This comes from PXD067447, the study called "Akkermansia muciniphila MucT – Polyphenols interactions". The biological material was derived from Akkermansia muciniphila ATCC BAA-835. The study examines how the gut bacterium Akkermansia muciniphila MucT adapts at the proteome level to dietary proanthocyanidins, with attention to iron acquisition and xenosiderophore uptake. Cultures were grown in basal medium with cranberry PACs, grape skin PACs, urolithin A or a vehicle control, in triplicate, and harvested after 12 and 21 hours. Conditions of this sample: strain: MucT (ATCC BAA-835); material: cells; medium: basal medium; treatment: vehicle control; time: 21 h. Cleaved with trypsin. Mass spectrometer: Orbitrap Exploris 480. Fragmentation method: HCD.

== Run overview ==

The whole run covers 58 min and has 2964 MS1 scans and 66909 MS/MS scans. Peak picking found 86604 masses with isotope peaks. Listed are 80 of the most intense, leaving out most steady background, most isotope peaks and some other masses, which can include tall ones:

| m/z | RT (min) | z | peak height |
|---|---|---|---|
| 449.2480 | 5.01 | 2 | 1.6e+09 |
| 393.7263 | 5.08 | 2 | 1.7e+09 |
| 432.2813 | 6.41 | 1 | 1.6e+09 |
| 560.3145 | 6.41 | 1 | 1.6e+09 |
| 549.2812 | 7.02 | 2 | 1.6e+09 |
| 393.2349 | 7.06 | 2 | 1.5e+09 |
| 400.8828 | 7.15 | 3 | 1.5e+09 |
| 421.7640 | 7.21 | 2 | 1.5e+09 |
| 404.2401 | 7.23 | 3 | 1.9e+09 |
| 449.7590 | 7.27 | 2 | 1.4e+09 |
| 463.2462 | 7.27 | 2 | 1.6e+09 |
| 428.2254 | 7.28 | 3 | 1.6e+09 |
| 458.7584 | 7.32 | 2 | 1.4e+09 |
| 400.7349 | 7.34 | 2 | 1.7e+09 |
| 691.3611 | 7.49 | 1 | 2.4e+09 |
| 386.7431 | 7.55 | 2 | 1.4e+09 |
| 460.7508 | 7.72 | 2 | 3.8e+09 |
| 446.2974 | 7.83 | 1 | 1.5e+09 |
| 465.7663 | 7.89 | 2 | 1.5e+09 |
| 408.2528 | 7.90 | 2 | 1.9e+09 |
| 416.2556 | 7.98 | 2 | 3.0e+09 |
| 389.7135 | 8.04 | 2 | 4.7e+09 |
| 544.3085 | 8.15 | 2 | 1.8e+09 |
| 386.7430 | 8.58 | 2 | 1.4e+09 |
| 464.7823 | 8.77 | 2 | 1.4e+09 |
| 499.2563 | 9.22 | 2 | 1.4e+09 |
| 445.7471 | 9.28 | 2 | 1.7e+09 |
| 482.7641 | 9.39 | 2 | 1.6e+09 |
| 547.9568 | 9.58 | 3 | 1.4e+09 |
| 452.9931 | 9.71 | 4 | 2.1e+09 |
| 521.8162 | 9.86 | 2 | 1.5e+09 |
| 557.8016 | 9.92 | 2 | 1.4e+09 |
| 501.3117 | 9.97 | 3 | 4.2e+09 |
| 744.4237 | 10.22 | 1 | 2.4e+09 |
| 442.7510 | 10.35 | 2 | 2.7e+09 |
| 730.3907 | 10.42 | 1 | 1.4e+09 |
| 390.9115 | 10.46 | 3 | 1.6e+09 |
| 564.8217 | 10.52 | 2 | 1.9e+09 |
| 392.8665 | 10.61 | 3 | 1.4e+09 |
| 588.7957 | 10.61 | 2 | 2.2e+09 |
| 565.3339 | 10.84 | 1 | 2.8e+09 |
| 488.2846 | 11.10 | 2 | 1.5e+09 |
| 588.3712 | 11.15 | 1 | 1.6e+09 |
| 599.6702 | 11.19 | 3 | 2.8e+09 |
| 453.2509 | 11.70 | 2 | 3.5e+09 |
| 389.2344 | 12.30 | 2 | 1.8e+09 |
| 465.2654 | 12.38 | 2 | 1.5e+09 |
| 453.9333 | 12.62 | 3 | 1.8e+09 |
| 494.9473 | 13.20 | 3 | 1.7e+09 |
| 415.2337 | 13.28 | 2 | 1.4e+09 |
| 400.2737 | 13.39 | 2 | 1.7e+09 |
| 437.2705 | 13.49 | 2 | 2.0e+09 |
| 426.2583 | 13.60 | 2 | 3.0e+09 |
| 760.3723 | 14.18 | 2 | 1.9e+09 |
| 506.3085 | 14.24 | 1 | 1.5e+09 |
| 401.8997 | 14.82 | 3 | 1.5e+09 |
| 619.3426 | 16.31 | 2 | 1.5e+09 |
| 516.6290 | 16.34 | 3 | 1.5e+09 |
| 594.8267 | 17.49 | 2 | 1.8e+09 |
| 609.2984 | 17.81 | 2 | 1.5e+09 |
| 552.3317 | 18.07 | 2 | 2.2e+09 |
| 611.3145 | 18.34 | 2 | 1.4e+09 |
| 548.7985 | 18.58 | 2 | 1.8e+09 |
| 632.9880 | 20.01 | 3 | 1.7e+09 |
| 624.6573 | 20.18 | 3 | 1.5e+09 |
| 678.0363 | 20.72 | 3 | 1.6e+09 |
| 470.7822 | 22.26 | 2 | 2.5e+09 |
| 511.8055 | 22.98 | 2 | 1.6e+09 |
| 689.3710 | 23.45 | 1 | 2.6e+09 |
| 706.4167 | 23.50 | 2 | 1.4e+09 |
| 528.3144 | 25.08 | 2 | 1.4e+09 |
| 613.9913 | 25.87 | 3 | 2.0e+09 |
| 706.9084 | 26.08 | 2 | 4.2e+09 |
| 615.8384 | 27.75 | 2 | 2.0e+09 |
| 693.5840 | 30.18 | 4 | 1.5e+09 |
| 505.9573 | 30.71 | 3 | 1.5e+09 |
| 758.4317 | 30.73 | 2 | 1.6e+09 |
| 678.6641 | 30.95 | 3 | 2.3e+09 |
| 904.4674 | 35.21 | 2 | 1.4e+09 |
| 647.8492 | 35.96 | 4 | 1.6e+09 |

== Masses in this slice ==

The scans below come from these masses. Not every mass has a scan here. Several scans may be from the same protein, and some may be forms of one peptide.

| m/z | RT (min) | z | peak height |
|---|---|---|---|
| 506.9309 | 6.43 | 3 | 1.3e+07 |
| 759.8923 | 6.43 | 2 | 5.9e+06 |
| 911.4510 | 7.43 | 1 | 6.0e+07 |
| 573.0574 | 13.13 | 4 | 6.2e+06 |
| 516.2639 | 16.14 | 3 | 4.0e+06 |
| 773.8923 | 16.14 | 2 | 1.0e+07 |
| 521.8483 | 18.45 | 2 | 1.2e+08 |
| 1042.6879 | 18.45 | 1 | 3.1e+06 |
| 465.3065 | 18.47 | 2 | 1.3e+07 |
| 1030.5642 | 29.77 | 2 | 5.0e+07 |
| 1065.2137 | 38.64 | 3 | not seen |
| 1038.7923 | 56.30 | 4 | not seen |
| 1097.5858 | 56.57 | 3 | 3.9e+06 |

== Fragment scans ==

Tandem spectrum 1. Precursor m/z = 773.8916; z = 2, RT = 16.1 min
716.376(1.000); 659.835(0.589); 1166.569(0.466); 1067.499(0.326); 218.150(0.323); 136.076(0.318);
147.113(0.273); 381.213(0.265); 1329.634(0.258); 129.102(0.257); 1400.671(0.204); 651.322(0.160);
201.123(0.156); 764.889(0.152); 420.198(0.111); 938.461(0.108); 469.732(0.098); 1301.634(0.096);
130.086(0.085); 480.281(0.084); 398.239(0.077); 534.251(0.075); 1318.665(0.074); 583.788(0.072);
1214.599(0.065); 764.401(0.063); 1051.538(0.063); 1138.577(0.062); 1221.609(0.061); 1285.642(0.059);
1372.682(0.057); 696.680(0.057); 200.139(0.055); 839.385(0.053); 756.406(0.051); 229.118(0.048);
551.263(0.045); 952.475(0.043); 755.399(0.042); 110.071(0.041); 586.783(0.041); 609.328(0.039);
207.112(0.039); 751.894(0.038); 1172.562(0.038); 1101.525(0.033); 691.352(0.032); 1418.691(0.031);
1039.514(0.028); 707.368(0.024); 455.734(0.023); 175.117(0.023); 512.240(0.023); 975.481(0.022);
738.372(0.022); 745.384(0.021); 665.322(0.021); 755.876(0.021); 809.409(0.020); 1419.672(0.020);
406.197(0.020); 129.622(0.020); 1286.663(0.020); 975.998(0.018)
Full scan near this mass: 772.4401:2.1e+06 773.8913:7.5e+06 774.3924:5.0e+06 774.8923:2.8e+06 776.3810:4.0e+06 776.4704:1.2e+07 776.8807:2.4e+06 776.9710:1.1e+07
Candidate peptides: {"DLPPRTEEEVYAK": "99%"}
Fragment annotation:
- y12^2, 716.376
- y11^2, 659.835
- b10, 1166.569
- b9, 1067.499
- y2, 218.150
- imm. Y, 136.076
- y1, 147.113
- y3, 381.213
- b11, 1329.634
- y1-H2O, 129.102
- b12, 1400.671
- y11-NH3^2, 651.322
- a2, 201.123
- parent-H2O^2, 764.889
- b8, 938.461
- b8^2, 469.732
- y11-NH3, 1301.634
- y1-NH3, 130.086
- y4, 480.281
- b9^2, 534.251
- y11, 1318.665
- b10^2, 583.788
- a10, 1138.577
- y10, 1221.609
- a12, 1372.682
- y2-H2O, 200.139
- b2, 229.118
- y5, 609.328
- y12-H2O^2, 707.368
- y6, 738.372
- b11^2, 665.322
- b7, 809.409

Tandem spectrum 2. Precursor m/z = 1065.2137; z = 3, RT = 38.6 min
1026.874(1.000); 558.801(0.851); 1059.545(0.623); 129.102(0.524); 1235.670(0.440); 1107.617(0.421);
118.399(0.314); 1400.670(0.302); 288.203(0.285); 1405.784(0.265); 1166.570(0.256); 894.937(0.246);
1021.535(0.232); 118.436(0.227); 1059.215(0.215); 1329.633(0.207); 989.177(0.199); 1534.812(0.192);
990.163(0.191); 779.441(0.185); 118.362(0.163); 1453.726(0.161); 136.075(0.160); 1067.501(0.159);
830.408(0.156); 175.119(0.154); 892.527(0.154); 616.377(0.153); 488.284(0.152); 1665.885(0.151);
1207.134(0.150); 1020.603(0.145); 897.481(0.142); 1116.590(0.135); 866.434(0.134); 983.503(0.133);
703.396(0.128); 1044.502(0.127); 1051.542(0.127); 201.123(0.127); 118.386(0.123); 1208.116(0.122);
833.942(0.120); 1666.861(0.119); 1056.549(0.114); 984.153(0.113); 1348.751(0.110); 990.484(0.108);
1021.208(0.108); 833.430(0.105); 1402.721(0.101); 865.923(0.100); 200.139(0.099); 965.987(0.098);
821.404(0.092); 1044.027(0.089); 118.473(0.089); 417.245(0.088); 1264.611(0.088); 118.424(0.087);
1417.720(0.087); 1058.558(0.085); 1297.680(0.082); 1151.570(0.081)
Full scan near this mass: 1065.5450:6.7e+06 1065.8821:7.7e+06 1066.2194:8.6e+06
Relative to scan 1, the neutral mass is about 1646.85 Da heavier. Recurring here: that scan's b9, b10, b11 and b12.
Candidate peptides: {"DLPPRTEEEVYAKMEGIQSQLYKAELR": "99%"}
Fragment annotation:
- y26^3, 1026.874
- parent-NH3^3, 1059.545
- y10, 1235.670
- y9, 1107.617
- b12, 1400.670
- y2, 288.203
- y12, 1405.784
- b10, 1166.570
- b15^2, 894.937
- parent-H2O^3, 1059.215
- b11, 1329.633
- y25^3, 989.177
- y13, 1534.812
- y6, 779.441
- b25^2, 1453.726
- imm. Y, 136.075
- b9, 1067.501
- b14^2, 830.408
- y1, 175.119
- y7, 892.527
- y5, 616.377
- y4, 488.284
- y14, 1665.885
- y15^2, 897.481
- y12^2, 703.396
- a2, 201.123
- y11, 1348.751
- y14^2, 833.430
- internal AK, 200.139
- b14-H2O^2, 821.404
- y3, 417.245
- b20^2, 1151.570

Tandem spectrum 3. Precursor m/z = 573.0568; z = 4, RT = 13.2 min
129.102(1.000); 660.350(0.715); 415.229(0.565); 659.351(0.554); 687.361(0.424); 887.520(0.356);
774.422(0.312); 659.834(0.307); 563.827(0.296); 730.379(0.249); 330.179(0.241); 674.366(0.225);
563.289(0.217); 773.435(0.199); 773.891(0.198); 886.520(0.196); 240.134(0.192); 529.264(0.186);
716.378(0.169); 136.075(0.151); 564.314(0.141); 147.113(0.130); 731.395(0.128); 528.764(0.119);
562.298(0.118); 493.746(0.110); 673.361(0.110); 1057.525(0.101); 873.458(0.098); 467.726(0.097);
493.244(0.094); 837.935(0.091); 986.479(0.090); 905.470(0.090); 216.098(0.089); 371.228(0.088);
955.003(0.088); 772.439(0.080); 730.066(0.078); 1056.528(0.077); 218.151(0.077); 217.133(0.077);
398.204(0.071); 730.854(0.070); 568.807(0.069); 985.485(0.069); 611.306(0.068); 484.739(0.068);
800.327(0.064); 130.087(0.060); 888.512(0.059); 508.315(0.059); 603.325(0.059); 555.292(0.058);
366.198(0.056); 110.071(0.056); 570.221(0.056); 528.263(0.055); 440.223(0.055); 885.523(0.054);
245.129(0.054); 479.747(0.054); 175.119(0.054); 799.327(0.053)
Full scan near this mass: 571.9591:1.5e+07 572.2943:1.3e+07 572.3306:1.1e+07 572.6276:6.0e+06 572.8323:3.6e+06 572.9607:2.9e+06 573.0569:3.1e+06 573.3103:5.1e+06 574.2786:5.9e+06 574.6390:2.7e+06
Against scan 1, the neutral mass is about 742.43 Da heavier. Recurring here: that scan's y1, y2, y11^2 and y12^2. Shifted by that mass, divided by the ion's charge: that scan's b9^2 to 905.470 (b16^2 here), b10^2 to 955.003 (b17^2 here).
Candidate peptides: {"TKSQVAKDLPPRTEEEVYAK": "99%"}
Fragment annotation:
- y1-H2O, 129.102
- y18^3, 687.361
- y11^2, 659.834
- y13^2, 773.891
- y12^2, 716.378
- imm. Y, 136.075
- y1, 147.113
- y15^2, 873.458
- y14^2, 837.935
- b16^2, 905.470
- b17^2, 955.003
- y19^3, 730.066
- y2, 218.151
- parent-NH3^4, 568.807
- y10^2, 611.306
- y8^2, 484.739
- y1-NH3, 130.087
- y11^3, 440.223

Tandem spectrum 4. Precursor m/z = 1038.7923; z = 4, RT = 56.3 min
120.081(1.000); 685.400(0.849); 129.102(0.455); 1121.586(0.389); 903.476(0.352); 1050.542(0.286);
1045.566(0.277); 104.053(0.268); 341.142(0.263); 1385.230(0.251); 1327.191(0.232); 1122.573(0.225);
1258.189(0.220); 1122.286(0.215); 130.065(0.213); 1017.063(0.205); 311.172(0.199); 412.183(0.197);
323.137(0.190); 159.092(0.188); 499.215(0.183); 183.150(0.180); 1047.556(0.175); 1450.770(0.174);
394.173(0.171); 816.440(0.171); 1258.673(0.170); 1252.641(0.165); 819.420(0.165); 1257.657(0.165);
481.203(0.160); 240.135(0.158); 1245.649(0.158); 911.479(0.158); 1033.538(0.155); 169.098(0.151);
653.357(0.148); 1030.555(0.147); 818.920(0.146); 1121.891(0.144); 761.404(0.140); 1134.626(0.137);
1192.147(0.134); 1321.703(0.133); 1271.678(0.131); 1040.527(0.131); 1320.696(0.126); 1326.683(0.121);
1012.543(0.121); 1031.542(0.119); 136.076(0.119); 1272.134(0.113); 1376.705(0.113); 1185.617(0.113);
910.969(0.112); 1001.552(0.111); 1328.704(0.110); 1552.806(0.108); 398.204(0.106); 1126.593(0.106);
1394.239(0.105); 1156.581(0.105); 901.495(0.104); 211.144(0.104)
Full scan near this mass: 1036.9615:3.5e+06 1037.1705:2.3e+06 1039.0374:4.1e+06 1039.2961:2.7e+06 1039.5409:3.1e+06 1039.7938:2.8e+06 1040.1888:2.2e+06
Candidate peptides: {"EIVSYNRLVLSGTPIENRLLDMWSLMAFSMPGVLGSR": "90%"}
Fragment annotation:
- imm. F, 120.081
- y7, 685.400
- y11, 1121.586
- y9, 903.476
- y10, 1050.542
- imm. M, 104.053
- b24-H2O^2, 1385.230
- imm. W, 159.092
- internal PI-CO, 183.150
- b25^2, 1450.770
- y8, 816.440
- y12, 1252.641
- b22^2, 1257.657
- b20^2, 1134.626
- b21^2, 1192.147
- b36^3, 1326.683
- b18-H2O^2, 1012.543
- imm. Y, 136.076
- b24^2, 1394.239
- b30^3, 1156.581
- internal PI, 211.144

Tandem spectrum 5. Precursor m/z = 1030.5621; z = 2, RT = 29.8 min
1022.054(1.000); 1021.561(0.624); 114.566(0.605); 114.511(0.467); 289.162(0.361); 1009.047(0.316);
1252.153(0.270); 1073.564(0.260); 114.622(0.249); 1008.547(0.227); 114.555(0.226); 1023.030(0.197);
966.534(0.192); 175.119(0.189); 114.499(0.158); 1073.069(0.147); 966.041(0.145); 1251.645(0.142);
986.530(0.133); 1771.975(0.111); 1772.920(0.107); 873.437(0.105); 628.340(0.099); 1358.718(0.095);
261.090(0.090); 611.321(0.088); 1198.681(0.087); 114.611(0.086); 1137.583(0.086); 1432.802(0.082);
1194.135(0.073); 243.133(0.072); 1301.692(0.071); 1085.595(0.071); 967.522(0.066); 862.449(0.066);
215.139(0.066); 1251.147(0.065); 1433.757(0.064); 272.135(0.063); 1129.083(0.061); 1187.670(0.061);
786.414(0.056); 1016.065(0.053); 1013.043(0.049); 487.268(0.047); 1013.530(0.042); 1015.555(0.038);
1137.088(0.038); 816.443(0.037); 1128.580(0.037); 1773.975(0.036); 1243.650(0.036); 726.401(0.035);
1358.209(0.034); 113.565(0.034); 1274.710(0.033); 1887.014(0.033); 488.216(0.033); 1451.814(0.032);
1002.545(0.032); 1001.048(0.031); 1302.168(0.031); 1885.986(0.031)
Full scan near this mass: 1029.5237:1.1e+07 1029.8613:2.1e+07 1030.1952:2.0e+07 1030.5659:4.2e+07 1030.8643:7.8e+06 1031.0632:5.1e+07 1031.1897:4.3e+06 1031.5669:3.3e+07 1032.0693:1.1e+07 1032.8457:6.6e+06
Candidate peptides: {"EIVSYNRLVLSGTPIENR": "99%"}
Fragment annotation:
- parent-NH3^2, 1022.054
- parent-H2O^2, 1021.561
- y2, 289.162
- y17^2 13C, 966.534
- y1, 175.119
- y17^2, 966.041
- y9, 986.530
- b16, 1771.975
- y8, 873.437
- y5, 628.340
- y5-NH3, 611.321
- y11, 1198.681
- b13, 1432.802
- b2, 243.133
- y10, 1085.595
- b7, 862.449
- a2, 215.139
- y2-NH3, 272.135
- b10, 1187.670
- y7, 786.414
- y14^2, 816.443
- y13-NH3^2, 726.401
- b11, 1274.710
- y13-NH3, 1451.814
- b17, 1885.986

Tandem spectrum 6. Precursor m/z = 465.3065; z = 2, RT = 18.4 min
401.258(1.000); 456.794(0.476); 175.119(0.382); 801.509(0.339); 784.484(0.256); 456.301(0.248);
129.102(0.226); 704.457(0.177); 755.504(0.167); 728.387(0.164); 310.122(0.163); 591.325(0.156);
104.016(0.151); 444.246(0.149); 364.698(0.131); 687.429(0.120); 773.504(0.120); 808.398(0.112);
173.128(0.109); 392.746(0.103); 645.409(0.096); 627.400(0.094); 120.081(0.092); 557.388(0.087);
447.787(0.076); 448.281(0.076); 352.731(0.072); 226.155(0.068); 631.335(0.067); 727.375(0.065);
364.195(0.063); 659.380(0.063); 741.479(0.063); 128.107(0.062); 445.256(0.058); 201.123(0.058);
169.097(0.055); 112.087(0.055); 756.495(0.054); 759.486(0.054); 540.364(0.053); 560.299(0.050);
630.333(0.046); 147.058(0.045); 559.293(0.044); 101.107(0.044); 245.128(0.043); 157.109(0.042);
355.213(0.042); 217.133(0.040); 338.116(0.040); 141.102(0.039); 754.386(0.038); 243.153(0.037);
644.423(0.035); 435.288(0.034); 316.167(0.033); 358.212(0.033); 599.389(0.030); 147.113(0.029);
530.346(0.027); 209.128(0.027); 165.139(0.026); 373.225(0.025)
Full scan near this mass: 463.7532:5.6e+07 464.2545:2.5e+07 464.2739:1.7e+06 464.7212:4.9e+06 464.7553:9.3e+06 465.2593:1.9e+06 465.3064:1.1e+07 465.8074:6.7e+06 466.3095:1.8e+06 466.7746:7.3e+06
Candidate peptides: {"KPFLLRR": "98%"}
Fragment annotation:
- y6^2, 401.258
- parent-NH3^2, 456.794
- y1, 175.119
- y6, 801.509
- y6-NH3, 784.484
- parent-H2O^2, 456.301
- y5, 704.457
- y5-NH3, 687.429
- y6-NH3^2, 392.746
- internal PFLLR, 627.400
- imm. F, 120.081
- y4, 557.388
- y5^2, 352.731
- b2, 226.155
- imm. R-NH3, 112.087
- y4-NH3, 540.364
- a1, 101.107
- internal PF, 245.128
- y1-H2O, 157.109
- b3-H2O, 355.213
- internal PF-CO, 217.133
- internal PFL, 358.212
- b5, 599.389
- internal FLLR, 530.346
- b2-NH3, 209.128
- b3, 373.225

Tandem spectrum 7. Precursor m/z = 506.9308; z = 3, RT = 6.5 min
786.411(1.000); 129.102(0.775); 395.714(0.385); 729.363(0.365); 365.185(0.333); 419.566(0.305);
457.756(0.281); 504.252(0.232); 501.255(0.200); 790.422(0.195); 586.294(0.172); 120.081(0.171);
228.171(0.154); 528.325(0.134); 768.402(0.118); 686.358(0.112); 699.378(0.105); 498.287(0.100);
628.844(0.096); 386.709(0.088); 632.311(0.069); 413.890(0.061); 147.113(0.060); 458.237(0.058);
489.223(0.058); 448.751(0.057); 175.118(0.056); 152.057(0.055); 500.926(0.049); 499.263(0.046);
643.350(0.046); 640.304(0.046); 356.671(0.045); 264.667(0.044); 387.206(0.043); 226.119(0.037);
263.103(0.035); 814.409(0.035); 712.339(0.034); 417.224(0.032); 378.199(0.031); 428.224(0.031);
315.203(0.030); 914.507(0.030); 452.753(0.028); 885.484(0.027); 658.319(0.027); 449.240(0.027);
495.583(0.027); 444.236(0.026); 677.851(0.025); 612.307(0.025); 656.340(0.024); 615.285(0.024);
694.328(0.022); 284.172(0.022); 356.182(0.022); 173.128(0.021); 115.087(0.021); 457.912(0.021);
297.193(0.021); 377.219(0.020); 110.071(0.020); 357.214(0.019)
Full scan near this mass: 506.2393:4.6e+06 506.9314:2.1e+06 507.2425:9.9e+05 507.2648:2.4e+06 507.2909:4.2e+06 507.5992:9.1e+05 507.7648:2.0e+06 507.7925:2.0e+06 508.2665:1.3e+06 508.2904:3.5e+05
Candidate peptides: {"FDKRKDPQSQNR": "99%"}
Fragment annotation:
- b6^2, 395.714
- y6, 729.363
- y6^2, 365.185
- y10^3, 419.566
- y4, 504.252
- parent-NH3^3, 501.255
- b6, 790.422
- imm. F, 120.081
- internal DKRK, 528.325
- y11^2, 686.358
- y10^2, 628.844
- b6-H2O^2, 386.709
- y5, 632.311
- y1, 175.118
- parent-H2O^3, 500.926
- b8-H2O^2, 499.263
- y6-NH3^2, 356.671
- b2, 263.103
- y6-NH3, 712.339
- y3, 417.224
- b7^2, 444.236
- y11-NH3^2, 677.851
- y5-NH3, 615.285
- y6-H2O^2, 356.182
Likely co-fragmented peptide: VKSISASGHK (2+), giving y1 147.113, b2 228.171, y2 284.172, b3 315.203, y4 428.224, y6 586.294, y7 699.378, y8 786.411, y9 914.507

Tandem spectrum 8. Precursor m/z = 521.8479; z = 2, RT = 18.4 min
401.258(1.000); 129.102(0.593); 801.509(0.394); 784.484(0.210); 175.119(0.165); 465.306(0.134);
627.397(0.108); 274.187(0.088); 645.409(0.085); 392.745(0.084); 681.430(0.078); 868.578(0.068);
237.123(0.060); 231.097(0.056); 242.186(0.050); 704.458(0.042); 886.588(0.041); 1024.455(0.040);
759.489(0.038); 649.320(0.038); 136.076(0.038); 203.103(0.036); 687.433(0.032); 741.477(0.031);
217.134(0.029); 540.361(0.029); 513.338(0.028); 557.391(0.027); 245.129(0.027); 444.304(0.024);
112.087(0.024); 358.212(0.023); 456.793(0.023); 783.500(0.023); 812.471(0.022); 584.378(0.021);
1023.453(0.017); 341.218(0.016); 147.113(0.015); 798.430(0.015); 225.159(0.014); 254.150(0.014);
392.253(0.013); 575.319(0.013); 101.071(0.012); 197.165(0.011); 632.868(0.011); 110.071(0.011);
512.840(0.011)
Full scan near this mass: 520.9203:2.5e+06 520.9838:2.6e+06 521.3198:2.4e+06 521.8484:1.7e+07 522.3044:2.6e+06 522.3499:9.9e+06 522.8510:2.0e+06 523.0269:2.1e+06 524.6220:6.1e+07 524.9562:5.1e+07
Relative to scan 6, the neutral mass is about 113.08 Da heavier. The two peak together, so the shorter may have broken off the longer in the ion source. Recurring here: that scan's y1, y4, y5, y6 and y6^2.
Candidate peptides: {"LKPFLLRR": "99%"}
Fragment annotation:
- y6^2, 401.258
- y6, 801.509
- y6-NH3, 784.484
- y1, 175.119
- y7^2, 465.306
- internal PFLLR, 627.397
- y6-NH3^2, 392.745
- b7, 868.578
- b2, 242.186
- y5, 704.458
- y5-NH3, 687.433
- internal PF-CO, 217.134
- y4-NH3, 540.361
- parent-NH3^2, 513.338
- y4, 557.391
- internal PF, 245.129
- y3, 444.304
- imm. R-NH3, 112.087
- internal PFL, 358.212
- y7-NH3^2, 456.793
- b2-NH3, 225.159
- parent-H2O^2, 512.840

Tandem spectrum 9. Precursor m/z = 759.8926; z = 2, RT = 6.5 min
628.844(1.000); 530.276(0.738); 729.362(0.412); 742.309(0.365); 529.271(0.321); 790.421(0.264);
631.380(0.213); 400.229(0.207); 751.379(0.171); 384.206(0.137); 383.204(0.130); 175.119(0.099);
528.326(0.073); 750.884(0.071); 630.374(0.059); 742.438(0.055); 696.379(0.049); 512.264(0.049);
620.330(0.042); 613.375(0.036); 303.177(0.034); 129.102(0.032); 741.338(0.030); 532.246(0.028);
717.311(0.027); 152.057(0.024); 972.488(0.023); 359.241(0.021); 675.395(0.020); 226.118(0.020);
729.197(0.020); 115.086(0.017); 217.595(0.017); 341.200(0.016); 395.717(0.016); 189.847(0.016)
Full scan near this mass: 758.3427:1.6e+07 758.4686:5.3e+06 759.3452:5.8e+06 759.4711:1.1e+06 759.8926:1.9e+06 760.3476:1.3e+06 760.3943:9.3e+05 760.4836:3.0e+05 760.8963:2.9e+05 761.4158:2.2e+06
The same neutral mass as scan 7, at another charge and at about the same time. The peaks in common include scan 7's b6, b6^2, y1, y6 and y10^2.
Candidate peptides: {"FDKRKDPQSQNR": "90%"}
Fragment annotation:
- y10^2, 628.844
- b4-NH3, 530.276
- y6, 729.362
- b6, 790.421
- internal DKR, 400.229
- parent-NH3^2, 751.379
- y1, 175.119
- internal DKRK, 528.326
- parent-H2O^2, 750.884
- y10-NH3^2, 620.330
- y8, 972.488
- b5, 675.395
- internal PQ, 226.118
- b6^2, 395.717

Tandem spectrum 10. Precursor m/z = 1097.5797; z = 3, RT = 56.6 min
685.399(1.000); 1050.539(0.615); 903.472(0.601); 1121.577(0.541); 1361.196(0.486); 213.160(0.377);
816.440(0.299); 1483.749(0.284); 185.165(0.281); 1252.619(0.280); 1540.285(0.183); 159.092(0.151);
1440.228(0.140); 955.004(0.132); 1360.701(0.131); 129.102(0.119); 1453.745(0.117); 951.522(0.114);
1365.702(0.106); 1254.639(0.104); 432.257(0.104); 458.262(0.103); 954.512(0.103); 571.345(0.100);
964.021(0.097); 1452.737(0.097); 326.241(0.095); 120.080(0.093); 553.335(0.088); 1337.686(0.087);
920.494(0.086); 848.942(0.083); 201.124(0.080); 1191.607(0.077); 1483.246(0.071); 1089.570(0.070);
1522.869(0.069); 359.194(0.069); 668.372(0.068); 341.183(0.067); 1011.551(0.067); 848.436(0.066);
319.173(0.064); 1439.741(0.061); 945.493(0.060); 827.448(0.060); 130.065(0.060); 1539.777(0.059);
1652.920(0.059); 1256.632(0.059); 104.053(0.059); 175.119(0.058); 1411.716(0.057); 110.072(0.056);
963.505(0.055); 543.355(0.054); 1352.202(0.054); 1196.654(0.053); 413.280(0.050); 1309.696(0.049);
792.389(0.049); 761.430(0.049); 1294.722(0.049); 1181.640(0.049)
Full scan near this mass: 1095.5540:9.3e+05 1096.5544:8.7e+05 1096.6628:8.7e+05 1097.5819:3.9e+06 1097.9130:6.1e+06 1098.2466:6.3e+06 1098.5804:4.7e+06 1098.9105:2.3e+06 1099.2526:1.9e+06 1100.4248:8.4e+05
Compared with scan 4, this peptide measures about 861.42 Da lighter. Shared peaks include scan 4's y7, y8, y9, y10, y11 and y12. Moved by the same mass, divided by the ion's charge: that scan's b21^2 to 761.430 (b14^2 here), b24^2 to 963.505 (b17^2 here).
Candidate peptides: {"LVLSGTPIENRLLDMWSLMAFSMPGVLGSR": "99%"}
Fragment annotation:
- y7, 685.399
- y10, 1050.539
- y9, 903.472
- y11, 1121.577
- b2, 213.160
- y8, 816.440
- a2, 185.165
- y12, 1252.619
- y28^2 13C, 1540.285
- imm. W, 159.092
- b17-NH3^2, 955.004
- y24^2, 1360.701
- y14 13C, 1453.745
- y13, 1365.702
- y4, 432.257
- b17-H2O^2, 954.512
- b6, 571.345
- y14, 1452.737
- b3, 326.241
- imm. F, 120.080
- b6-H2O, 553.335
- internal LS, 201.124
- y27^2, 1483.246
- internal LSGT, 359.194
- y7-NH3, 668.372
- b18-NH3^2, 1011.551
- y3, 319.173
- y26^2, 1439.741
- y28^2, 1539.777
- b15, 1652.920
- imm. M, 104.053
- y1, 175.119
- b17^2, 963.505
- b24^2, 1352.202
- b4, 413.280
- b14^2, 761.430

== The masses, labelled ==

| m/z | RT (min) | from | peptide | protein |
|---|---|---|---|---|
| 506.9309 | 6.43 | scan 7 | FDKRKDPQSQNR | Non-specific serine/threonine protein kinase (B2UMN1) |
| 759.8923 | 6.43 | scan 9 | FDKRKDPQSQNR | Non-specific serine/threonine protein kinase (B2UMN1) |
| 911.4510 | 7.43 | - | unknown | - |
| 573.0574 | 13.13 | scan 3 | TKSQVAKDLPPRTEEEVYAK | Non-specific serine/threonine protein kinase (B2UMN1) |
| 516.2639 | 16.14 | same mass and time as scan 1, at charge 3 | DLPPRTEEEVYAK | Non-specific serine/threonine protein kinase (B2UMN1) |
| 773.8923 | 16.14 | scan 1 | DLPPRTEEEVYAK | Non-specific serine/threonine protein kinase (B2UMN1) |
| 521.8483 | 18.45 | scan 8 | LKPFLLRR | Non-specific serine/threonine protein kinase (B2UMN1) |
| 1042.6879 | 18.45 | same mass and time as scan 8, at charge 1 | LKPFLLRR | Non-specific serine/threonine protein kinase (B2UMN1) |
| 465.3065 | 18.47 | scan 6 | KPFLLRR | Non-specific serine/threonine protein kinase (B2UMN1) |
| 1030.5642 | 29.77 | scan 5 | EIVSYNRLVLSGTPIENR | Non-specific serine/threonine protein kinase (B2UMN1) |
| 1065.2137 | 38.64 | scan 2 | DLPPRTEEEVYAKMEGIQSQLYKAELR | Non-specific serine/threonine protein kinase (B2UMN1) |
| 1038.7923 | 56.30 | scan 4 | EIVSYNRLVLSGTPIENRLLDMWSLMAFSMPGVLGSR | Non-specific serine/threonine protein kinase (B2UMN1) |
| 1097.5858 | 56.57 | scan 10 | LVLSGTPIENRLLDMWSLMAFSMPGVLGSR | Non-specific serine/threonine protein kinase (B2UMN1) |

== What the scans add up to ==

- Scans 1, 2, 3, 4, 5, 6, 7, 8, 9 and 10: 9 peptides of Non-specific serine/threonine protein kinase (Amuc_1769, B2UMN1). These scans cover residues 850-886, 893-904 and 909-950 of its 1171 residues.